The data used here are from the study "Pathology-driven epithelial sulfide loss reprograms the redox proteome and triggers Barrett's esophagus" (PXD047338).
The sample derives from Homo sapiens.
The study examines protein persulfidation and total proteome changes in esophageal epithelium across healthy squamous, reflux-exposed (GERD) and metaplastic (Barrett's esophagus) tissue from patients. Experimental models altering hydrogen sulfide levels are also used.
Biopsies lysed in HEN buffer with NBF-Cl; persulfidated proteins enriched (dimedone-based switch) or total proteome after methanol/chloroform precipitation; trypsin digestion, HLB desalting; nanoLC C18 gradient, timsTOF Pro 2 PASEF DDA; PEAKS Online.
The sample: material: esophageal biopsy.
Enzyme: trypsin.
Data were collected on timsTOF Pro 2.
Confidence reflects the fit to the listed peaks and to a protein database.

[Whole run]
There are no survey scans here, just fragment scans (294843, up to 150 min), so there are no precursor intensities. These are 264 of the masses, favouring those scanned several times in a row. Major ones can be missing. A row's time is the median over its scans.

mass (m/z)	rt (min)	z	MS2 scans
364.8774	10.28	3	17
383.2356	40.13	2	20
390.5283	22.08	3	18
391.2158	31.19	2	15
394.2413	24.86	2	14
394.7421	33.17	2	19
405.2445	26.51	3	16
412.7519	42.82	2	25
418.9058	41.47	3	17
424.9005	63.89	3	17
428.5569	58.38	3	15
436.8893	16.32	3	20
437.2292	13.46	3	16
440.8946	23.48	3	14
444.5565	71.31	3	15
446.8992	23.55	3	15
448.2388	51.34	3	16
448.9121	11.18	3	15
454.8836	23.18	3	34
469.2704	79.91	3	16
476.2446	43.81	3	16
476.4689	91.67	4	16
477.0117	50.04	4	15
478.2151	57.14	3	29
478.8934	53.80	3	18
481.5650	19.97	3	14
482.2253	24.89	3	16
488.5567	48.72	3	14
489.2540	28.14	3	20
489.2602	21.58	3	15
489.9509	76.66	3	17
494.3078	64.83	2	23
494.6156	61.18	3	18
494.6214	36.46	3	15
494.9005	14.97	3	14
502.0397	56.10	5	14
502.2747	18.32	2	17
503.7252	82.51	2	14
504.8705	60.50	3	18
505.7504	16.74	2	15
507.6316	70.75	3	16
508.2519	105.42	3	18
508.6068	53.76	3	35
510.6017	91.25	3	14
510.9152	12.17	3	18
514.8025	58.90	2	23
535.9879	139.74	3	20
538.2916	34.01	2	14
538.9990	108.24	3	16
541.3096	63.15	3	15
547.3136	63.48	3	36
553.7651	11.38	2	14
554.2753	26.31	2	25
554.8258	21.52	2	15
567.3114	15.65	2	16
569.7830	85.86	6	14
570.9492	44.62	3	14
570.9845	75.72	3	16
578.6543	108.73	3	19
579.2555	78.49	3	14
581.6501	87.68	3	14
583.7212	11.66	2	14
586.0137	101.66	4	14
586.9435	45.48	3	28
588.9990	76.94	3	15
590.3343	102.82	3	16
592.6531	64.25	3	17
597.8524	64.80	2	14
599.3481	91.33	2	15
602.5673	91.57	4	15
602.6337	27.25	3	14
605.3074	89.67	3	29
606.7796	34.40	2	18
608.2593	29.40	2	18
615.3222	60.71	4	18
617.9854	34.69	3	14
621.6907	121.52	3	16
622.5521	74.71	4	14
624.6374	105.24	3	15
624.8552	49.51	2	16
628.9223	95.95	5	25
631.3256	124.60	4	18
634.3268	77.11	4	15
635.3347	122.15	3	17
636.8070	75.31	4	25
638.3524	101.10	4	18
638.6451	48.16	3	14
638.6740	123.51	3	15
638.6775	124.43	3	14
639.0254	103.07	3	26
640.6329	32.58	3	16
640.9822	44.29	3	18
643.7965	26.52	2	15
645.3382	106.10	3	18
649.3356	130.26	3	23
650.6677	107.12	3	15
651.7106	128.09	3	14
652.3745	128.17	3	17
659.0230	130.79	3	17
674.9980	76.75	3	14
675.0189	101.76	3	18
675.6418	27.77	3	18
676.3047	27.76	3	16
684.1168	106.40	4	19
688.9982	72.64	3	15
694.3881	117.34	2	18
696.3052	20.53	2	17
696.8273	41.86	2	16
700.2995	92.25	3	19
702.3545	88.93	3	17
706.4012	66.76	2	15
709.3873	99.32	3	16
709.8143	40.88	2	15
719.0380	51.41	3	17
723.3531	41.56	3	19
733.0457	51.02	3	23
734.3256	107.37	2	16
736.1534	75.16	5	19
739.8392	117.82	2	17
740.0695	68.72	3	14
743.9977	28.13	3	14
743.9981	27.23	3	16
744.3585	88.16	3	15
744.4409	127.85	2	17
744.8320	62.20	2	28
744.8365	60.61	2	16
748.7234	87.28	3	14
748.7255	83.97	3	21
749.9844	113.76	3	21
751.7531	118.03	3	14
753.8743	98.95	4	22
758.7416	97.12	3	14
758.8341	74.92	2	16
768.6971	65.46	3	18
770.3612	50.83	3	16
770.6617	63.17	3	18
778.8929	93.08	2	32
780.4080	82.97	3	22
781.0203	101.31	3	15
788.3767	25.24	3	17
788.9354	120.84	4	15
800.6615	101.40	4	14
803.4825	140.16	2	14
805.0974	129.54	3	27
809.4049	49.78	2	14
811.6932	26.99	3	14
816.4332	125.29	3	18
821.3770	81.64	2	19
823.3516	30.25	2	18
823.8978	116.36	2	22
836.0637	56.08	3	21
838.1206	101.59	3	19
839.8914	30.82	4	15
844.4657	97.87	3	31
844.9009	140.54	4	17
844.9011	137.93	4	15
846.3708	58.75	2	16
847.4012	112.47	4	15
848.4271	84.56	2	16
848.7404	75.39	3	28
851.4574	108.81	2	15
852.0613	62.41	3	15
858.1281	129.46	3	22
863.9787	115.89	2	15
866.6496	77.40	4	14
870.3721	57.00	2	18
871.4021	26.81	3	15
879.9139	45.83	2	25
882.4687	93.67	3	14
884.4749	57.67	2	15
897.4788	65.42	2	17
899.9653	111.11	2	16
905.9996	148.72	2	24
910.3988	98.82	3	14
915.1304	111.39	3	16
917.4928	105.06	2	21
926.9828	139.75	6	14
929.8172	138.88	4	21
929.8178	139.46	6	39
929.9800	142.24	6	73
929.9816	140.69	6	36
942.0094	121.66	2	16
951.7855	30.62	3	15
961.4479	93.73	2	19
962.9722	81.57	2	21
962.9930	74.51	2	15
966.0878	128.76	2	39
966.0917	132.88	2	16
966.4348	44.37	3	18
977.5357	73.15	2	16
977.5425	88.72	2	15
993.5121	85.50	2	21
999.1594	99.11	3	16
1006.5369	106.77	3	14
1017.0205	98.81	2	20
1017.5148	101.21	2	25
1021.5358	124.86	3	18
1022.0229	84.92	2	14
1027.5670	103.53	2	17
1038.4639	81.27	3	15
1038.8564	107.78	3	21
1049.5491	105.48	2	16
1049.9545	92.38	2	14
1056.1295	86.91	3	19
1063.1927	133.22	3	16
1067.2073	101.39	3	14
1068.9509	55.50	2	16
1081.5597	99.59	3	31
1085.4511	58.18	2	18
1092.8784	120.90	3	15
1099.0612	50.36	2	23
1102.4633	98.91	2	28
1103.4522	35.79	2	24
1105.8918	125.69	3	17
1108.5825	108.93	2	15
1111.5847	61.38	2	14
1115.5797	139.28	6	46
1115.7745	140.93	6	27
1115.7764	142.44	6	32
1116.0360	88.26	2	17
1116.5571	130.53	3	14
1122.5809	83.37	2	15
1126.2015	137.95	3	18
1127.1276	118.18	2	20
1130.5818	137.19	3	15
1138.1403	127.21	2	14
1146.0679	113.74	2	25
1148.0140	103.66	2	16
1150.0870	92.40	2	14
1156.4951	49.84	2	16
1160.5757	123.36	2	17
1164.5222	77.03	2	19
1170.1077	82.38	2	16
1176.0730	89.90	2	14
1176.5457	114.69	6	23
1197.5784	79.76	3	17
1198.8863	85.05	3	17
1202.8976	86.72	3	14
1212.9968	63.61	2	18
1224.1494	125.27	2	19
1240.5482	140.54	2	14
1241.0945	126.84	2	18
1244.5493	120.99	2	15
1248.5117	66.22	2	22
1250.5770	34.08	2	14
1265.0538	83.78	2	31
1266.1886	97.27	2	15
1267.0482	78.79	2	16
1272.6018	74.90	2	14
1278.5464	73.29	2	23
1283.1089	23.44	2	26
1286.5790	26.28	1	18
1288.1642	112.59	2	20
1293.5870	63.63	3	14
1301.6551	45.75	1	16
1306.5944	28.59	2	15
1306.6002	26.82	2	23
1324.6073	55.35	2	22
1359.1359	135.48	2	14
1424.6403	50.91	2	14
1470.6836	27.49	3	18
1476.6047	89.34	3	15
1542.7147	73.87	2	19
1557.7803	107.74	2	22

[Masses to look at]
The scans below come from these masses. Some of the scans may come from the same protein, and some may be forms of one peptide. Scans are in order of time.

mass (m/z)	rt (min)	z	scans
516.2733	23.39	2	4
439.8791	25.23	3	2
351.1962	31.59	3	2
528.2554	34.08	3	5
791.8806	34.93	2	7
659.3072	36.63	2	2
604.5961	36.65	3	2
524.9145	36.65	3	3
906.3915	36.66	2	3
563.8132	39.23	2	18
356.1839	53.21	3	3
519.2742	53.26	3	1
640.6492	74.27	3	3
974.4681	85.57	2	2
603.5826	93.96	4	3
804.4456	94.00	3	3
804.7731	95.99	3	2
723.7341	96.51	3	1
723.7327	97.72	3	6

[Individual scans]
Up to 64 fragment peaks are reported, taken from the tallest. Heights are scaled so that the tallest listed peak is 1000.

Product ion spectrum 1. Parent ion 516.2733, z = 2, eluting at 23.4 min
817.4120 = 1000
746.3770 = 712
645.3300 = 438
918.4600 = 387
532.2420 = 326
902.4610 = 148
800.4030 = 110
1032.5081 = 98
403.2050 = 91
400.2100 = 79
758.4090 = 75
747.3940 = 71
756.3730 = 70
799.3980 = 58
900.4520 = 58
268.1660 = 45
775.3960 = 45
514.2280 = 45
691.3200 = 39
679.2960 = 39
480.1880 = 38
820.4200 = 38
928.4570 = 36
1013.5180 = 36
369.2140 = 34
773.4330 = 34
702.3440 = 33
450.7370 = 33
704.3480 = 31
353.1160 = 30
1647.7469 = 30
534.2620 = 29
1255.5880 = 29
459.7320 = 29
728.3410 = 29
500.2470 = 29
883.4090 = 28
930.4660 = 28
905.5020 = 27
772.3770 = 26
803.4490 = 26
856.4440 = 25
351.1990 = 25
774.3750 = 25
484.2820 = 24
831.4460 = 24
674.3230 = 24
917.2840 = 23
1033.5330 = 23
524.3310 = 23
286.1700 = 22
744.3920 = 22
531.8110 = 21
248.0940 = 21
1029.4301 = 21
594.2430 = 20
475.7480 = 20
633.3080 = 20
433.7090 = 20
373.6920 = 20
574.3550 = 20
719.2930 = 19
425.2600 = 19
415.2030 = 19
Sequences that fit: {"LTATIENNR": "99%"}
Assignments: b3-H2O+ = 268.1660; b4-H2O+ = 369.2140; y6++ = 373.6920; y7-H2O++ = 400.2100; y3+ = 403.2050; y8++ = 459.7320; y4+ = 532.2420; y5+ = 645.3300; y6+ = 746.3770; y7-H2O+ = 799.3980; y7+ = 817.4120; y8-H2O+ = 900.4520; y8+ = 918.4600

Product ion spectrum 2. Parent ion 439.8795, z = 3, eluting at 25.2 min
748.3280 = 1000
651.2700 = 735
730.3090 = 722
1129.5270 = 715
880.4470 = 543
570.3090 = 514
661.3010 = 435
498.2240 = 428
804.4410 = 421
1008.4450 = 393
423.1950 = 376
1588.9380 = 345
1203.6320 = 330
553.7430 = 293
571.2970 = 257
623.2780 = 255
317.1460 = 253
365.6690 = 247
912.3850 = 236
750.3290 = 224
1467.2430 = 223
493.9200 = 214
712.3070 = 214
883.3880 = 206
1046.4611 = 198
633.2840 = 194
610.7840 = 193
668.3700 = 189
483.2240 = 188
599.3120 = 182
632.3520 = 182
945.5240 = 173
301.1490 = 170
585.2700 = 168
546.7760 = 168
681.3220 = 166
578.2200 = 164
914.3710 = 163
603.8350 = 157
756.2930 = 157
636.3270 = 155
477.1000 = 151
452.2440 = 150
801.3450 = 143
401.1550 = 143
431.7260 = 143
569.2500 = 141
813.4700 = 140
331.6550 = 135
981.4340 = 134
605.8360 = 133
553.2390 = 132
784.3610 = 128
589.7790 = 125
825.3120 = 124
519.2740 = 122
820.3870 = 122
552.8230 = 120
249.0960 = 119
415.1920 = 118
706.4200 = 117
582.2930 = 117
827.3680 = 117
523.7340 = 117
Sequences that fit: {"PERDYSPYYK": "90%"}
Assignments: b7++ = 423.1950; y9++ = 610.7840; b5+ = 661.3010; b6-H2O+ = 730.3090; b6+ = 748.3280; y6+ = 820.3870; b7-H2O+ = 827.3680; b8+ = 1008.4450

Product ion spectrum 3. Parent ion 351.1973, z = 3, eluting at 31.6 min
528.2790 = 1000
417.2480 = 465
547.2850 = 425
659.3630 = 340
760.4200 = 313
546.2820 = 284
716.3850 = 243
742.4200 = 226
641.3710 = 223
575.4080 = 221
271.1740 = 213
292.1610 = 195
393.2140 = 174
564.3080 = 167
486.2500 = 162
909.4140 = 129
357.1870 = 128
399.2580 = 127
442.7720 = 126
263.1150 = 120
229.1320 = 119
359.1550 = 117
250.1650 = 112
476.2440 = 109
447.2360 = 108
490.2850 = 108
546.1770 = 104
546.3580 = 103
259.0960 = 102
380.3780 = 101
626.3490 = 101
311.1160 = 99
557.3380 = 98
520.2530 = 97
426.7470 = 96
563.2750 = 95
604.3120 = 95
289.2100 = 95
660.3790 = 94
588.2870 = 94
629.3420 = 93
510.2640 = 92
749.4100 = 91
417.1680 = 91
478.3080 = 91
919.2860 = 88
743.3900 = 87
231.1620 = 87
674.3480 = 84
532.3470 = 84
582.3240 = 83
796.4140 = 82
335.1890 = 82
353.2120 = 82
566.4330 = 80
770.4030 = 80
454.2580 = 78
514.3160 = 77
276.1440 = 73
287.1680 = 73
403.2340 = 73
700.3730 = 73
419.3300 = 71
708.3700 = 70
Sequences that fit: {"YKTIEELR": "95%"}
Assignments: y2-NH3+ = 271.1740; b2+ = 292.1610; b3+ = 393.2140; y3+ = 417.2480; y4-H2O+ = 528.2790; y4+ = 546.2820; y5-H2O+ = 641.3710; y5+ = 659.3630; y6-H2O+ = 742.4200; y6-NH3+ = 743.3900; y6+ = 760.4200

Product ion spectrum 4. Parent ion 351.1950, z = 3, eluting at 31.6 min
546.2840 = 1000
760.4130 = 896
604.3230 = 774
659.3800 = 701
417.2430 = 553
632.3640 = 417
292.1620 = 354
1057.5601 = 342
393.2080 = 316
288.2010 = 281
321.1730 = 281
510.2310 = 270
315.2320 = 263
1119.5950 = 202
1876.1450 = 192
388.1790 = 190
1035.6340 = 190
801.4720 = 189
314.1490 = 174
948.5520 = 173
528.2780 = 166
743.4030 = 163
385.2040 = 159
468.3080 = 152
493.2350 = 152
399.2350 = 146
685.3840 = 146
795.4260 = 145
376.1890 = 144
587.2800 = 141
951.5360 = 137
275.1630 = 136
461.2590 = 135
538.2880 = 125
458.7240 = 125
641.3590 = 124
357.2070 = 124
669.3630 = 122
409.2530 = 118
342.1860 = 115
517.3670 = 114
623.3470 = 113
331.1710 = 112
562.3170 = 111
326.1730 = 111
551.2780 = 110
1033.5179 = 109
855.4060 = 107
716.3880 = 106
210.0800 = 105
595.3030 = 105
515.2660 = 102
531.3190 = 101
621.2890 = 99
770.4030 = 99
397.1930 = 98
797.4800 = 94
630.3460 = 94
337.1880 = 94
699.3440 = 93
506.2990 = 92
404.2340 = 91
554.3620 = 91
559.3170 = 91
Same precursor as scan 3 and at about the same time. Shared peaks include scan 3's b2+, b3+, y3+, y4+ and y6+.
Sequences that fit: {"YKTIEELR": "99%"}
Assignments: y2+ = 288.2010; b2+ = 292.1620; b3-NH3+ = 376.1890; b3+ = 393.2080; y3-H2O+ = 399.2350; y3+ = 417.2430; b4+ = 506.2990; y4-H2O+ = 528.2780; y4+ = 546.2840; y5-H2O+ = 641.3590; y5+ = 659.3800; y6-NH3+ = 743.4030; y6+ = 760.4130

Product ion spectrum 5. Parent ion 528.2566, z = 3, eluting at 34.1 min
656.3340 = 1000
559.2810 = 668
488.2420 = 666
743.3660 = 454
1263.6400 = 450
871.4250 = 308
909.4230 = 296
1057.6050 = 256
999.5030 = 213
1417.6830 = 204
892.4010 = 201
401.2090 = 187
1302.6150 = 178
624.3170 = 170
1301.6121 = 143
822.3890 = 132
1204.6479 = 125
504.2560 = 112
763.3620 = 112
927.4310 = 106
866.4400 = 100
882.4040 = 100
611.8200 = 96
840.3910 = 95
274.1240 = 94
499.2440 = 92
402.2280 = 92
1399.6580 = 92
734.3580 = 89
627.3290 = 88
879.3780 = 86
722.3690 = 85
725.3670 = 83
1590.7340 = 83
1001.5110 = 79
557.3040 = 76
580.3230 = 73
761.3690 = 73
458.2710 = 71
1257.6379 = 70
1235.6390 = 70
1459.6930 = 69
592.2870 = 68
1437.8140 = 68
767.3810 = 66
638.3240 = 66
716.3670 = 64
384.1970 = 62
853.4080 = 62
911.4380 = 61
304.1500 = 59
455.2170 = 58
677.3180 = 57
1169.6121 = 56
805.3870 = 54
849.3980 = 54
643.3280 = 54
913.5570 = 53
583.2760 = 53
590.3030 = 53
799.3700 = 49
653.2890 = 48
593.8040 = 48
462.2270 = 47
Sequences that fit: {"DW(diox)HLKQSPASPER": "85%"}
Assignments: y3+ = 401.2090; b7-H2O++ = 455.2170; y4+ = 488.2420; y5+ = 559.2810; b10-NH3++ = 583.2760; y6-H2O+ = 638.3240; y6+ = 656.3340; y7-H2O+ = 725.3670; y12++ = 734.3580; y7+ = 743.3660; b6-H2O+ = 822.3890; b6+ = 840.3910; y8-H2O+ = 853.4080; y8+ = 871.4250; b7-H2O+ = 909.4230; b7+ = 927.4310; y9+ = 999.5030

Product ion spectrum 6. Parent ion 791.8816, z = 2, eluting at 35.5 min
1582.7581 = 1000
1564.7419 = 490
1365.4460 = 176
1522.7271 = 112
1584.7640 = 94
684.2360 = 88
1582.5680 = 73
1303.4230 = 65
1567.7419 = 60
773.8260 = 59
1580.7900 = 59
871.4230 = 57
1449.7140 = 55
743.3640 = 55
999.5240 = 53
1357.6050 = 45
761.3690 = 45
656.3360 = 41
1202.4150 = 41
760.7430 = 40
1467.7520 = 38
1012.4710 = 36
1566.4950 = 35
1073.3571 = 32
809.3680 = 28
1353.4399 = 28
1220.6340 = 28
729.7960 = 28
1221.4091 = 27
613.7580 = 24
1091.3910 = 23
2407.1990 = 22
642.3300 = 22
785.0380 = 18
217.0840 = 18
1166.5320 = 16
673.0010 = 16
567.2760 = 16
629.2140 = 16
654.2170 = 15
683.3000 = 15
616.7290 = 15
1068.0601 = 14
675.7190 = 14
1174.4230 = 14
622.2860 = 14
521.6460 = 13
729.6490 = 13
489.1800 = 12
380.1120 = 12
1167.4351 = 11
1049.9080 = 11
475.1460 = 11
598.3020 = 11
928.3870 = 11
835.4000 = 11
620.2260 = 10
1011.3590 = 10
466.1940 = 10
Sequences that fit: {"DW(diox)HLKQSPASPER": "40%"}
Assignments: y6+ = 656.3360; y7+ = 743.3640; y8+ = 871.4230; y9+ = 999.5240; y12-H2O+ = 1449.7140; y12+ = 1467.7520; prec+ = 1582.7581

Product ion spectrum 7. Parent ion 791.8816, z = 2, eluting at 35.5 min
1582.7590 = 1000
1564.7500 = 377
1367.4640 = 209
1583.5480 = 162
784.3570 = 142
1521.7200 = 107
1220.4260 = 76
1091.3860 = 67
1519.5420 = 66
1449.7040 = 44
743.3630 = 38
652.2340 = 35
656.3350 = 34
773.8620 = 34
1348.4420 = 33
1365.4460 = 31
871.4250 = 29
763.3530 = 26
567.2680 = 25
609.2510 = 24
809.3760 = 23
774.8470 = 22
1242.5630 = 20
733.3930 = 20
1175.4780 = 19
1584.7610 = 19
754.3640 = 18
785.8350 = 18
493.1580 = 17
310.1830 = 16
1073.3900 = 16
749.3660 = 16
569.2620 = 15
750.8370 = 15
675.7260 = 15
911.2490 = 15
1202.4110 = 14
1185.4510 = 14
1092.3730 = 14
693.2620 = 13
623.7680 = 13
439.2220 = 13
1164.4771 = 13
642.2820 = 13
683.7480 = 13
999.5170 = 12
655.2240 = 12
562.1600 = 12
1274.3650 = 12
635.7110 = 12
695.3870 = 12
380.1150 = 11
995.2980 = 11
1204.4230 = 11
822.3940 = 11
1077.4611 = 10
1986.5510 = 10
Sequences that fit: {"DW(diox)HLKQSPASPER": "35%"}
Assignments: y6+ = 656.3350; y7+ = 743.3630; b6-H2O+ = 822.3940; y8+ = 871.4250; y9+ = 999.5170; y12-H2O+ = 1449.7040; prec+ = 1582.7590

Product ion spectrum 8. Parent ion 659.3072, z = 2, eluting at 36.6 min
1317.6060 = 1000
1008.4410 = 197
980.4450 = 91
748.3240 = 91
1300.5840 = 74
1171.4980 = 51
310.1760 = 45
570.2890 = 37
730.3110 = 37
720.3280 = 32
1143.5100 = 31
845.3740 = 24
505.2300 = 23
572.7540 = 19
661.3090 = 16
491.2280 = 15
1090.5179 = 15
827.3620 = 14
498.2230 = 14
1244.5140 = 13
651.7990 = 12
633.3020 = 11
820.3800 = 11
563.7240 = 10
Same neutral mass as scan 2, in a different charge state, but 11 min later. Recurring here: scan 2's b6+, b8+ and y6+.
Sequences that fit: {"PERDYSPYYK": "99%"}
Assignments: y2+ = 310.1760; b4+ = 498.2230; y4+ = 570.2890; a6+ = 720.3280; b6-H2O+ = 730.3110; b6+ = 748.3240; y6+ = 820.3800; b7-H2O+ = 827.3620; b7+ = 845.3740; a8+ = 980.4450; b8+ = 1008.4410; a9+ = 1143.5100; b9+ = 1171.4980; prec+ = 1317.6060

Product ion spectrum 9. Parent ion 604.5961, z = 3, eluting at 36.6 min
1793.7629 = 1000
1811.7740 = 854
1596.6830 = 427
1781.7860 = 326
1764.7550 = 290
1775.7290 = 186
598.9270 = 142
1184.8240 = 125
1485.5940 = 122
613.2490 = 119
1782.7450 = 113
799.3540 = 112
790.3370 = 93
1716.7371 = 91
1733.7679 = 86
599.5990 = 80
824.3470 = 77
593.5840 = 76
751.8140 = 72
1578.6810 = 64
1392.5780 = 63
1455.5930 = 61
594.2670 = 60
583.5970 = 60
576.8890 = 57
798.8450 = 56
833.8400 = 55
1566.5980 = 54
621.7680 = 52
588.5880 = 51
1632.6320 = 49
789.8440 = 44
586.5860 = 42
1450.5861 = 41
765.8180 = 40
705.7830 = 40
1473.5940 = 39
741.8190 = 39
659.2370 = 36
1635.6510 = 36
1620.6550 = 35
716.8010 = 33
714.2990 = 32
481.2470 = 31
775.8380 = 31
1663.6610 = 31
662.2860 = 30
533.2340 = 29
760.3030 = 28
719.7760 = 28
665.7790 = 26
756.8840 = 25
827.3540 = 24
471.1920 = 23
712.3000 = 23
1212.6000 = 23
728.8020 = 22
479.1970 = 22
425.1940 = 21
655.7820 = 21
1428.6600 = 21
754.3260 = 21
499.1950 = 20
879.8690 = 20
Sequences that fit: none found

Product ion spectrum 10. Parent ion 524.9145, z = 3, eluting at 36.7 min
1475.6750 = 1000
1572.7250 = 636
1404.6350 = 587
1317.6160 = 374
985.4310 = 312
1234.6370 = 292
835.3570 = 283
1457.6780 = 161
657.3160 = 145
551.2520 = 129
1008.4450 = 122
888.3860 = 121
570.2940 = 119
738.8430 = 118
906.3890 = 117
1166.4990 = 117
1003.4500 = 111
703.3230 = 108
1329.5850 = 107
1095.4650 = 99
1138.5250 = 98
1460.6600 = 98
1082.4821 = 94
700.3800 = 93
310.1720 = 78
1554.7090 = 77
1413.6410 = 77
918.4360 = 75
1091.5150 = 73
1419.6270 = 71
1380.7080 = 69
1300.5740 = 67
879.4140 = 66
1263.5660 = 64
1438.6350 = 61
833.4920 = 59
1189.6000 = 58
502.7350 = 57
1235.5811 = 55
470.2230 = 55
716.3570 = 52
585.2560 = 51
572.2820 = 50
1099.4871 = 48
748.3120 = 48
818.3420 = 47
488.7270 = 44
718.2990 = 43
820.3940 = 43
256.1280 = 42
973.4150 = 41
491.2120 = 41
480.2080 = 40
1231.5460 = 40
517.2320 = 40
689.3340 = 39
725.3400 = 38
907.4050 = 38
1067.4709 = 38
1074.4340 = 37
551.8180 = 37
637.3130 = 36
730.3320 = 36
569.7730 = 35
Relative to scan 2, the neutral mass is about 255.11 Da heavier. Shared peaks include scan 2's y6+. Shifted by that mass: scan 2's b6+ to 1003.4500 (b9+ here), b8+ to 1263.5660 (b11+ here).
Sequences that fit: {"PASPERDYSPYYK": "99%"}
Assignments: b3+ = 256.1280; y2+ = 310.1720; y4+ = 570.2940; y5+ = 657.3160; y6+ = 820.3940; b9-H2O+ = 985.4310; b9+ = 1003.4500; b10-H2O+ = 1082.4821; y8+ = 1091.5150; b11+ = 1263.5660; y10-NH3+ = 1300.5740; y10+ = 1317.6160; y11+ = 1404.6350; y12-H2O+ = 1457.6780; y12+ = 1475.6750; prec+ = 1572.7250

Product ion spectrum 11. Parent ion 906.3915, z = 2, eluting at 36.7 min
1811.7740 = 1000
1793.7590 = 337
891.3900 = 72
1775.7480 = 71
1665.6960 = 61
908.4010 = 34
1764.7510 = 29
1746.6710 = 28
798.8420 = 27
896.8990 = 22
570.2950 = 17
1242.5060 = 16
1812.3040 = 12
Sequences that fit: {"QSPASPERDYSPYYK with an aluminium ion in place of three protons (+23.958 Da) (unlocalised)": "40%"}
Assignments: y4+ = 570.2950; y13++ = 798.8420; b11+ = 1242.5060; b14+ = 1665.6960; prec+ = 1811.7740

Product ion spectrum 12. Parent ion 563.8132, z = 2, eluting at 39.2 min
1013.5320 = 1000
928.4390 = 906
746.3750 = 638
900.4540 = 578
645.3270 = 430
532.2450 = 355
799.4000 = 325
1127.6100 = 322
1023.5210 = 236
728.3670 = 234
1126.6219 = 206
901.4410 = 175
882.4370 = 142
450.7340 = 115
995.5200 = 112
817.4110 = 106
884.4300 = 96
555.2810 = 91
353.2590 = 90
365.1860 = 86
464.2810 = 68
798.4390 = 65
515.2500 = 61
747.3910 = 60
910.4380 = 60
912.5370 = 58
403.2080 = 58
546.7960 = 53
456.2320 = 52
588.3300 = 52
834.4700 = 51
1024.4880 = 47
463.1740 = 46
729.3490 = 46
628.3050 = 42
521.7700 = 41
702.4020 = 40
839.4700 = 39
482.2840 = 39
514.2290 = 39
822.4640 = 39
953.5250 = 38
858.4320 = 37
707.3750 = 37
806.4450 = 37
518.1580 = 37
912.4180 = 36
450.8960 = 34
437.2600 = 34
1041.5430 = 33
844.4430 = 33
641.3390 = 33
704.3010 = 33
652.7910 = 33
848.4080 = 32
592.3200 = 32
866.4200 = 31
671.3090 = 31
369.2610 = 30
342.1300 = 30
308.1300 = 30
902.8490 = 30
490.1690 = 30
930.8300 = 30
Sequences that fit: no peptide assigned

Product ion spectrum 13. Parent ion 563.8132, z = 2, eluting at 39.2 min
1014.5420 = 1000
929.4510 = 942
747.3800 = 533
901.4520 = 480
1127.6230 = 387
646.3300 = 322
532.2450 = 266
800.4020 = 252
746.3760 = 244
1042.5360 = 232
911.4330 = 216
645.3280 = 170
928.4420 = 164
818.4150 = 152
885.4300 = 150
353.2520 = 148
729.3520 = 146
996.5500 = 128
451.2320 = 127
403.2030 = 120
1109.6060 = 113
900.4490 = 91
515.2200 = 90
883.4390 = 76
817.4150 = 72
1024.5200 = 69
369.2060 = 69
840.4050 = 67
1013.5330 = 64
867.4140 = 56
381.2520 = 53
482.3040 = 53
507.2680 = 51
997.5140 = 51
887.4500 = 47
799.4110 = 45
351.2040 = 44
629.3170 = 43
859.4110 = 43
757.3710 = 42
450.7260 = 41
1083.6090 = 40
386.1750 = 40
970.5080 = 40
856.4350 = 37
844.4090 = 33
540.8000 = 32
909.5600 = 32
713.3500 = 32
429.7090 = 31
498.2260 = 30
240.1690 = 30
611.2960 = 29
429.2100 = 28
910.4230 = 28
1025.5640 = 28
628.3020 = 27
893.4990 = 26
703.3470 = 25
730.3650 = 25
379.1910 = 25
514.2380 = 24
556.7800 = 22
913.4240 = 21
Compared with scan 1, this peptide measures about 95.08 Da heavier. Shared peaks include that scan's y3+, y4+, y5+, y6+ and y7+. Shifted by that mass, divided by the ion's charge: scan 1's y8+ to 1013.5330 (y9+ here), y8++ to 507.2680 (y9++ here).
Sequences that fit: {"ILT(-h2o)ATIENNR": "90%"}
Assignments: a4+ = 353.2520; b4+ = 381.2520; y3-NH3+ = 386.1750; y3+ = 403.2030; y8++ = 450.7260; y9++ = 507.2680; y4-H2O+ = 514.2380; y4-NH3+ = 515.2200; y4+ = 532.2450; y5-NH3+ = 628.3020; y5+ = 645.3280; y6-NH3+ = 729.3520; y6+ = 746.3760; y7+ = 817.4150; y8+ = 900.4490; y9+ = 1013.5330

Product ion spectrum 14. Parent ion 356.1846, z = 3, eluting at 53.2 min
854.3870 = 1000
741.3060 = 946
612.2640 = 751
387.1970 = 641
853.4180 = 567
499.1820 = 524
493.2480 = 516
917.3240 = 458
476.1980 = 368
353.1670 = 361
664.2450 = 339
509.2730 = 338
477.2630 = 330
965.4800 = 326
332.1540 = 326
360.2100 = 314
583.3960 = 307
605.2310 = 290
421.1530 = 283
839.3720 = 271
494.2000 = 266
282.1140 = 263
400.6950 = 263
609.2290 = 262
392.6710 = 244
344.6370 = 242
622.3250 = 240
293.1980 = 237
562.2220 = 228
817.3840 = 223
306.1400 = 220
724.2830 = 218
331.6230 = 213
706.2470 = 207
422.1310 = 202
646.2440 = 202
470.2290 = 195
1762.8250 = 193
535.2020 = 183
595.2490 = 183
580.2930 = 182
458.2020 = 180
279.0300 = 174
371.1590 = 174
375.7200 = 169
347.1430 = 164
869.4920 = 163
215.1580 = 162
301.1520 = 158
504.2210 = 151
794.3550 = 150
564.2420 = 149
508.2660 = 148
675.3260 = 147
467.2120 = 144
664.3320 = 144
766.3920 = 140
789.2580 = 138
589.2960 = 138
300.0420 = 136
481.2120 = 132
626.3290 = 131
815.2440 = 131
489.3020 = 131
Sequences that fit: {"VILEIDNAR + an aluminium ion in place of three protons (+23.958 Da) (site open)": "90%"}
Assignments: y6++ = 371.1590; y4+ = 499.1820; y5+ = 612.2640; y6-NH3+ = 724.2830; y6+ = 741.3060; y7+ = 854.3870

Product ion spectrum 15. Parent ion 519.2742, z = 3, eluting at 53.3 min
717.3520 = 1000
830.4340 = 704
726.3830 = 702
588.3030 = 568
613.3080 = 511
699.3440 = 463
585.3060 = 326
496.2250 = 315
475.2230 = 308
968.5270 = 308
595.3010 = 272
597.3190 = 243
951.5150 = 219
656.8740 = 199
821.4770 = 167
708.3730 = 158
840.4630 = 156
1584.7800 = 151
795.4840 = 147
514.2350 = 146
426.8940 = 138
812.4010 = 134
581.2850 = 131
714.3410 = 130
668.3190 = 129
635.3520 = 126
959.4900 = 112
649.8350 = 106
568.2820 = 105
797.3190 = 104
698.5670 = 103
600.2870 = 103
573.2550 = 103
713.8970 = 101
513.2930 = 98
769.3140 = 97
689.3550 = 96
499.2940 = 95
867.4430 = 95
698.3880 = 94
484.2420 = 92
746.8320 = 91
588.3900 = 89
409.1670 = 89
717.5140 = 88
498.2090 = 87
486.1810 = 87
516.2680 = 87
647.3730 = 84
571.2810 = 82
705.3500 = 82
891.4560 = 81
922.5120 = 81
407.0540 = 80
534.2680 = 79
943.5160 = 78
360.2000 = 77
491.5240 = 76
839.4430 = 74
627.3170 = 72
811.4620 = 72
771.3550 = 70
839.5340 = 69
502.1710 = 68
Sequences that fit: {"ENNRVILEIDNAR": "99%"}
Assignments: y3+ = 360.2000; y4+ = 475.2230; b4-H2O+ = 496.2250; y9-NH3++ = 513.2930; b4+ = 514.2350; y5-NH3+ = 571.2810; a5+ = 585.3060; y5+ = 588.3030; b5-H2O+ = 595.3010; b5+ = 613.3080; y11++ = 656.8740; a6+ = 698.3880; y6-H2O+ = 699.3440; b6-H2O+ = 708.3730; y12++ = 713.8970; y6+ = 717.3520; b6+ = 726.3830; b7-H2O+ = 821.4770; y7+ = 830.4340; y8+ = 943.5160; b8+ = 968.5270

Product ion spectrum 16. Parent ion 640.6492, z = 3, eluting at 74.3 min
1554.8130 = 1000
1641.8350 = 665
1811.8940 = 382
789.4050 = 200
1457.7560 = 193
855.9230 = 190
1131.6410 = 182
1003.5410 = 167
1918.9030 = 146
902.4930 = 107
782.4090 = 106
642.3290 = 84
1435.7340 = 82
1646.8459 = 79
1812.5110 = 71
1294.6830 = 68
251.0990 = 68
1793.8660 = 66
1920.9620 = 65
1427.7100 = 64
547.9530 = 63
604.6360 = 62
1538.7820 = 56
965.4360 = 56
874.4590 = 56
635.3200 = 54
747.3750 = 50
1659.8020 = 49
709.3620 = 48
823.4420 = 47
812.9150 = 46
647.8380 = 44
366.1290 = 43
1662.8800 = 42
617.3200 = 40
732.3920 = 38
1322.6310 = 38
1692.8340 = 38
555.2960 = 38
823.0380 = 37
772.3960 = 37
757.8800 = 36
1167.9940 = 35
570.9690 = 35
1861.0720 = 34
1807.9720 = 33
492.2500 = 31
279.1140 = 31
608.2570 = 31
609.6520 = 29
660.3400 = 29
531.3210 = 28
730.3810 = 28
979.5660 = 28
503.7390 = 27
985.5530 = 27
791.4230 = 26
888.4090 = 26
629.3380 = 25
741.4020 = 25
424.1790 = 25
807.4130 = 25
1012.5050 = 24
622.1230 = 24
Sequences that fit: {"DYSPYYKTIEELRDK": "99%"}
Assignments: a2+ = 251.0990; b3+ = 366.1290; y4+ = 531.3210; y13+++ = 547.9530; y6+ = 789.4050; y13-NH3++ = 812.9150; y7+ = 902.4930; y8+ = 1003.5410; y9+ = 1131.6410; y10+ = 1294.6830; y11+ = 1457.7560; y12+ = 1554.8130; y13+ = 1641.8350

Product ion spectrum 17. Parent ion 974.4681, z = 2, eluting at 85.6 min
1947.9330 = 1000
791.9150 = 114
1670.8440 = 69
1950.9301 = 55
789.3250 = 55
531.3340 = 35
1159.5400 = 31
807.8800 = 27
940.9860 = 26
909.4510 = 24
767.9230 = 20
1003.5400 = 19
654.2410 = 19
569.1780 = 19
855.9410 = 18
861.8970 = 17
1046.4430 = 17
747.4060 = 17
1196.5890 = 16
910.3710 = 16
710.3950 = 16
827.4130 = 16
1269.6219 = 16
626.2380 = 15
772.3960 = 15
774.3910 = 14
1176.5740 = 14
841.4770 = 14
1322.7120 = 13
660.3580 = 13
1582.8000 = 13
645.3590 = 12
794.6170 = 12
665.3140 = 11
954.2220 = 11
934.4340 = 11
Relative to scan 16, the neutral mass is about 28.00 Da heavier. Recurring here: scan 16's y4+ and y8+. Shifted by that mass: scan 16's y12+ to 1582.8000.
Sequences that fit: {"DYSPYYK(fo)TIEELRDK": "75%"}
Assignments: y4+ = 531.3340; b5+ = 626.2380; y5+ = 660.3580; y6-NH3+ = 772.3960; y12++ = 791.9150; y8+ = 1003.5400; b8+ = 1046.4430; b9+ = 1159.5400; y10+ = 1322.7120; y12+ = 1582.8000; prec+ = 1947.9330

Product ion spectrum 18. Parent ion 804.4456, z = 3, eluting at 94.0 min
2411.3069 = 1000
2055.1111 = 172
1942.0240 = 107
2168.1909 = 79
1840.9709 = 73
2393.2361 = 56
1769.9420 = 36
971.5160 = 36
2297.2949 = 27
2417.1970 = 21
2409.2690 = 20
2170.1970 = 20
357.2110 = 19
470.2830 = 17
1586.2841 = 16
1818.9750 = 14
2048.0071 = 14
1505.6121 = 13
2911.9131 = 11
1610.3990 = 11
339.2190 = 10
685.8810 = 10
Sequences that fit: {"DKILTATIENNRVILEIDNAR": "90%"}
Assignments: b3+ = 357.2110; y17++ = 971.5160; y15+ = 1769.9420; y16+ = 1840.9709; y17+ = 1942.0240; y18+ = 2055.1111; y19+ = 2168.1909; prec+ = 2411.3069

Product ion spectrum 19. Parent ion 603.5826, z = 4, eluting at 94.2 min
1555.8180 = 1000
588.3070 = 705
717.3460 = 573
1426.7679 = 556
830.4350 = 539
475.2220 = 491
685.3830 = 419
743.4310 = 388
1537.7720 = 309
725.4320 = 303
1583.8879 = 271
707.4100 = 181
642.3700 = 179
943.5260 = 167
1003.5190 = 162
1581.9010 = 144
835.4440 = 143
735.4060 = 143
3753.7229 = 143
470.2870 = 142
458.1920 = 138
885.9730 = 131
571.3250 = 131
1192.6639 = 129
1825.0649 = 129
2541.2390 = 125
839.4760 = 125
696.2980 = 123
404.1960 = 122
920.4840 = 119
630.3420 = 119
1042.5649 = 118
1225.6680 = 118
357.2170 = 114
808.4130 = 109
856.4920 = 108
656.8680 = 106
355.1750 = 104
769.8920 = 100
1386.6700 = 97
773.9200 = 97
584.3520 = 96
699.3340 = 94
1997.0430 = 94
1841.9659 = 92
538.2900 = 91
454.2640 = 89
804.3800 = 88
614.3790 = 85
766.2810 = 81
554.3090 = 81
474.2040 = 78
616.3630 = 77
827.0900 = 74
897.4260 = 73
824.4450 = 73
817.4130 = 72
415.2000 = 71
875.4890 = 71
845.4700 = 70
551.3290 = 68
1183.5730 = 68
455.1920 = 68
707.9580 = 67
Relative to scan 15, the neutral mass is about 855.50 Da heavier. Recurring here: that scan's y4+, y5+, y6+, y7+, y8+ and y11++. Shifted by that mass: scan 15's b6+ to 1581.9010 (b14+ here).
Sequences that fit: {"DKILTATIENNRVILEIDNAR": "99%"}
Assignments: b3+ = 357.2170; y4-NH3+ = 458.1920; y4+ = 475.2220; b5-NH3+ = 554.3090; y5+ = 588.3070; b6+ = 642.3700; y11++ = 656.8680; b12++ = 685.3830; y6-H2O+ = 699.3340; y6+ = 717.3460; b7-H2O+ = 725.4320; b7+ = 743.4310; y13-NH3++ = 769.8920; y7+ = 830.4350; b8-NH3+ = 839.4760; y8+ = 943.5260; y12+ = 1426.7679; y13+ = 1555.8180; b14+ = 1581.9010

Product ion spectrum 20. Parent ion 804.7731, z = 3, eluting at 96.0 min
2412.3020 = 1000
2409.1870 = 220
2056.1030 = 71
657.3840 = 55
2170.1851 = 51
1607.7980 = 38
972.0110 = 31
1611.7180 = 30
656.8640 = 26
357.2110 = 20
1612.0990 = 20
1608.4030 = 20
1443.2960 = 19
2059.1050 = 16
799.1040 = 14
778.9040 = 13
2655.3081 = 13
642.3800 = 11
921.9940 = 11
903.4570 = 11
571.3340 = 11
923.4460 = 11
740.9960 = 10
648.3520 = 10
Compared with scan 18, the neutral mass is about 0.98 Da heavier. The peaks in common include that scan's b3+. Moved by the same mass, divided by the ion's charge: that scan's y17++ to 972.0110, y18+ to 2056.1030.
Sequences that fit: {"DKILTATIEN(deam)NRVILEIDNAR": "75%", "DKILTATIENN(deam)RVILEIDNAR": "5%", "DKILTATIENNRVILEIDN(deam)AR": "5%"}
Same sequence; the site is what is uncertain.
Assignments for the leading candidate: b3+ = 357.2110; b5+ = 571.3340; b6+ = 642.3800; y11-NH3++ = 648.3520; y11++ = 656.8640; y13++ = 778.9040; prec-NH3+++ = 799.1040; y17++ = 972.0110; y18+ = 2056.1030; prec+ = 2412.3020

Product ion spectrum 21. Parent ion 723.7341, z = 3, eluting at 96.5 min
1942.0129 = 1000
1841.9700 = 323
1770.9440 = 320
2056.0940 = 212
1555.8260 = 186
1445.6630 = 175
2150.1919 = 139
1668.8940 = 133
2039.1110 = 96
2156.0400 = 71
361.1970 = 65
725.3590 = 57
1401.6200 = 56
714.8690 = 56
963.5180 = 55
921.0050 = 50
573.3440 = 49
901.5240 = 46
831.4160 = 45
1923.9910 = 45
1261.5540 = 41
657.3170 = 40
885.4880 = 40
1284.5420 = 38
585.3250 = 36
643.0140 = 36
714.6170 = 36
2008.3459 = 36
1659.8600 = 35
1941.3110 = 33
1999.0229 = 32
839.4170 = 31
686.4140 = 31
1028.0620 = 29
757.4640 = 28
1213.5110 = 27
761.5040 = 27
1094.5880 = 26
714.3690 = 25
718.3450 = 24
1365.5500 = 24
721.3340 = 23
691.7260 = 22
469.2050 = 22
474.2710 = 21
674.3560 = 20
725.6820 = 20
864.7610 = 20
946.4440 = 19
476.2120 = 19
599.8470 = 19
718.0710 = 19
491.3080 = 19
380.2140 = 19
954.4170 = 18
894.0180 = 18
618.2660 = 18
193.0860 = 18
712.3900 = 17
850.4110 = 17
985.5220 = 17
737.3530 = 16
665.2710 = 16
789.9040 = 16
Sequences that fit: unassigned

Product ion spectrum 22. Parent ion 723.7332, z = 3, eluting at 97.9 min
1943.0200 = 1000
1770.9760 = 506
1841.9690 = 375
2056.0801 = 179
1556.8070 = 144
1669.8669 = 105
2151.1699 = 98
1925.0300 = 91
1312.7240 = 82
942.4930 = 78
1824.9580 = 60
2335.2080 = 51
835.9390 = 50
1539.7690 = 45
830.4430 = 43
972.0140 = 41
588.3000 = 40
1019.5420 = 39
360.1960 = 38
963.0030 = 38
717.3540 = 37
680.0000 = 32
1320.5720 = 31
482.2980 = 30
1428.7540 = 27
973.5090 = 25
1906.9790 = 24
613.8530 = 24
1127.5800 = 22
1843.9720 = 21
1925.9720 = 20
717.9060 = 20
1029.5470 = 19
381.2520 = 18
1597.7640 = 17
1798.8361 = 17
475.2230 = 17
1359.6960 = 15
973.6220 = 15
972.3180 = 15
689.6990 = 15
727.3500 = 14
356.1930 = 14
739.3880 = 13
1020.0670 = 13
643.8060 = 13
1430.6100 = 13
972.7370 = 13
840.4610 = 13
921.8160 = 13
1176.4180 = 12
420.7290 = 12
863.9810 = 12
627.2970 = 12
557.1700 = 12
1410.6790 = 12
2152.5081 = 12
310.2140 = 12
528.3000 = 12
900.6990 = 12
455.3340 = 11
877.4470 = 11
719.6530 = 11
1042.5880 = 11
Relative to scan 19, this peptide measures about 242.12 Da lighter. The peaks in common include that scan's y4+, y5+, y6+ and y7+.
Sequences that fit: {"ILTATIEN(deam)NRVILEIDNAR": "75%", "ILTATIENN(deam)RVILEIDNAR": "20%"}
Same sequence; the site is what is uncertain.
Assignments for the leading candidate: b3-H2O+ = 310.2140; y3+ = 360.1960; b4-H2O+ = 381.2520; y4+ = 475.2230; b5-H2O+ = 482.2980; y5+ = 588.3000; y6+ = 717.3540; b13-H2O++ = 717.9060; y7+ = 830.4430; y15-NH3++ = 877.4470; y17-H2O++ = 963.0030; y17++ = 972.0140; y18-H2O++ = 1019.5420; y9+ = 1042.5880; y11+ = 1312.7240; y13-NH3+ = 1539.7690; y13+ = 1556.8070; y14+ = 1669.8669; y16-NH3+ = 1824.9580; y16+ = 1841.9690; b17-NH3+ = 1906.9790; y17-H2O+ = 1925.0300; y17-NH3+ = 1925.9720; y17+ = 1943.0200; y18+ = 2056.0801

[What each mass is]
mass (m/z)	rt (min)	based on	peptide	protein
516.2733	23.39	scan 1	LTATIENNR	KRT13 (or a close relative), a contaminant
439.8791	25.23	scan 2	PERDYSPYYK	KRT13 (or a close relative), a contaminant
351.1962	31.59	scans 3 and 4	YKTIEELR	KRT13 (or a close relative), a contaminant
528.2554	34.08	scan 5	DW(diox)HLKQSPASPER	KRT13 (or a close relative), a contaminant
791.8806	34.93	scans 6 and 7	DW(diox)HLKQSPASPER (only a guess)	KRT13 (or a close relative), a contaminant, if the peptide is right
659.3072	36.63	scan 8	PERDYSPYYK	KRT13 (or a close relative), a contaminant
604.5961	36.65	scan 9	unassigned	-
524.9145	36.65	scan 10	PASPERDYSPYYK	KRT13 (or a close relative), a contaminant
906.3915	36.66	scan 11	QSPASPERDYSPYYK, carrying an aluminium ion in place of three protons (+23.958 Da) at an undetermined site (only a guess)	KRT13 (or a close relative), a contaminant, if the peptide is right
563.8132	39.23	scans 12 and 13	ILT(-h2o)ATIENNR	KRT13 (or a close relative), a contaminant
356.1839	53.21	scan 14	VILEIDNAR plus an aluminium ion in place of three protons (+23.958 Da), site not determined	KRT13 (or a close relative), a contaminant
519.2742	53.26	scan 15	ENNRVILEIDNAR	KRT13 (or a close relative), a contaminant
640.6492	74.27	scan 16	DYSPYYKTIEELRDK	KRT13 (or a close relative), a contaminant
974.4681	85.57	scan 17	DYSPYYK(fo)TIEELRDK (uncertain)	KRT13 (or a close relative), a contaminant, if the peptide is right
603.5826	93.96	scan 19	DKILTATIENNRVILEIDNAR	KRT13 (or a close relative), a contaminant
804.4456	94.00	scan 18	DKILTATIENNRVILEIDNAR	KRT13 (or a close relative), a contaminant
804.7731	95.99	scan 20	DKILTATIEN(deam)NRVILEIDNAR (site uncertain)	KRT13 (or a close relative), a contaminant
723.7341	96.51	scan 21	unassigned	-
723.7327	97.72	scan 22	ILTATIEN(deam)NRVILEIDNAR (site uncertain)	KRT13 (or a close relative), a contaminant

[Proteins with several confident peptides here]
- Scans 1, 2, 3, 4, 5, 8, 10, 13, 14, 15, 16, 18, 19, 20 and 22: 11 peptides of Keratin, type I cytoskeletal 13 (KRT13, P13646), a common contaminant. These scans cover residues 138-184 of its 458 residues. 1 of the peptides could also come from a close relative. Scans 6, 7, 11 and 17 may belong here too.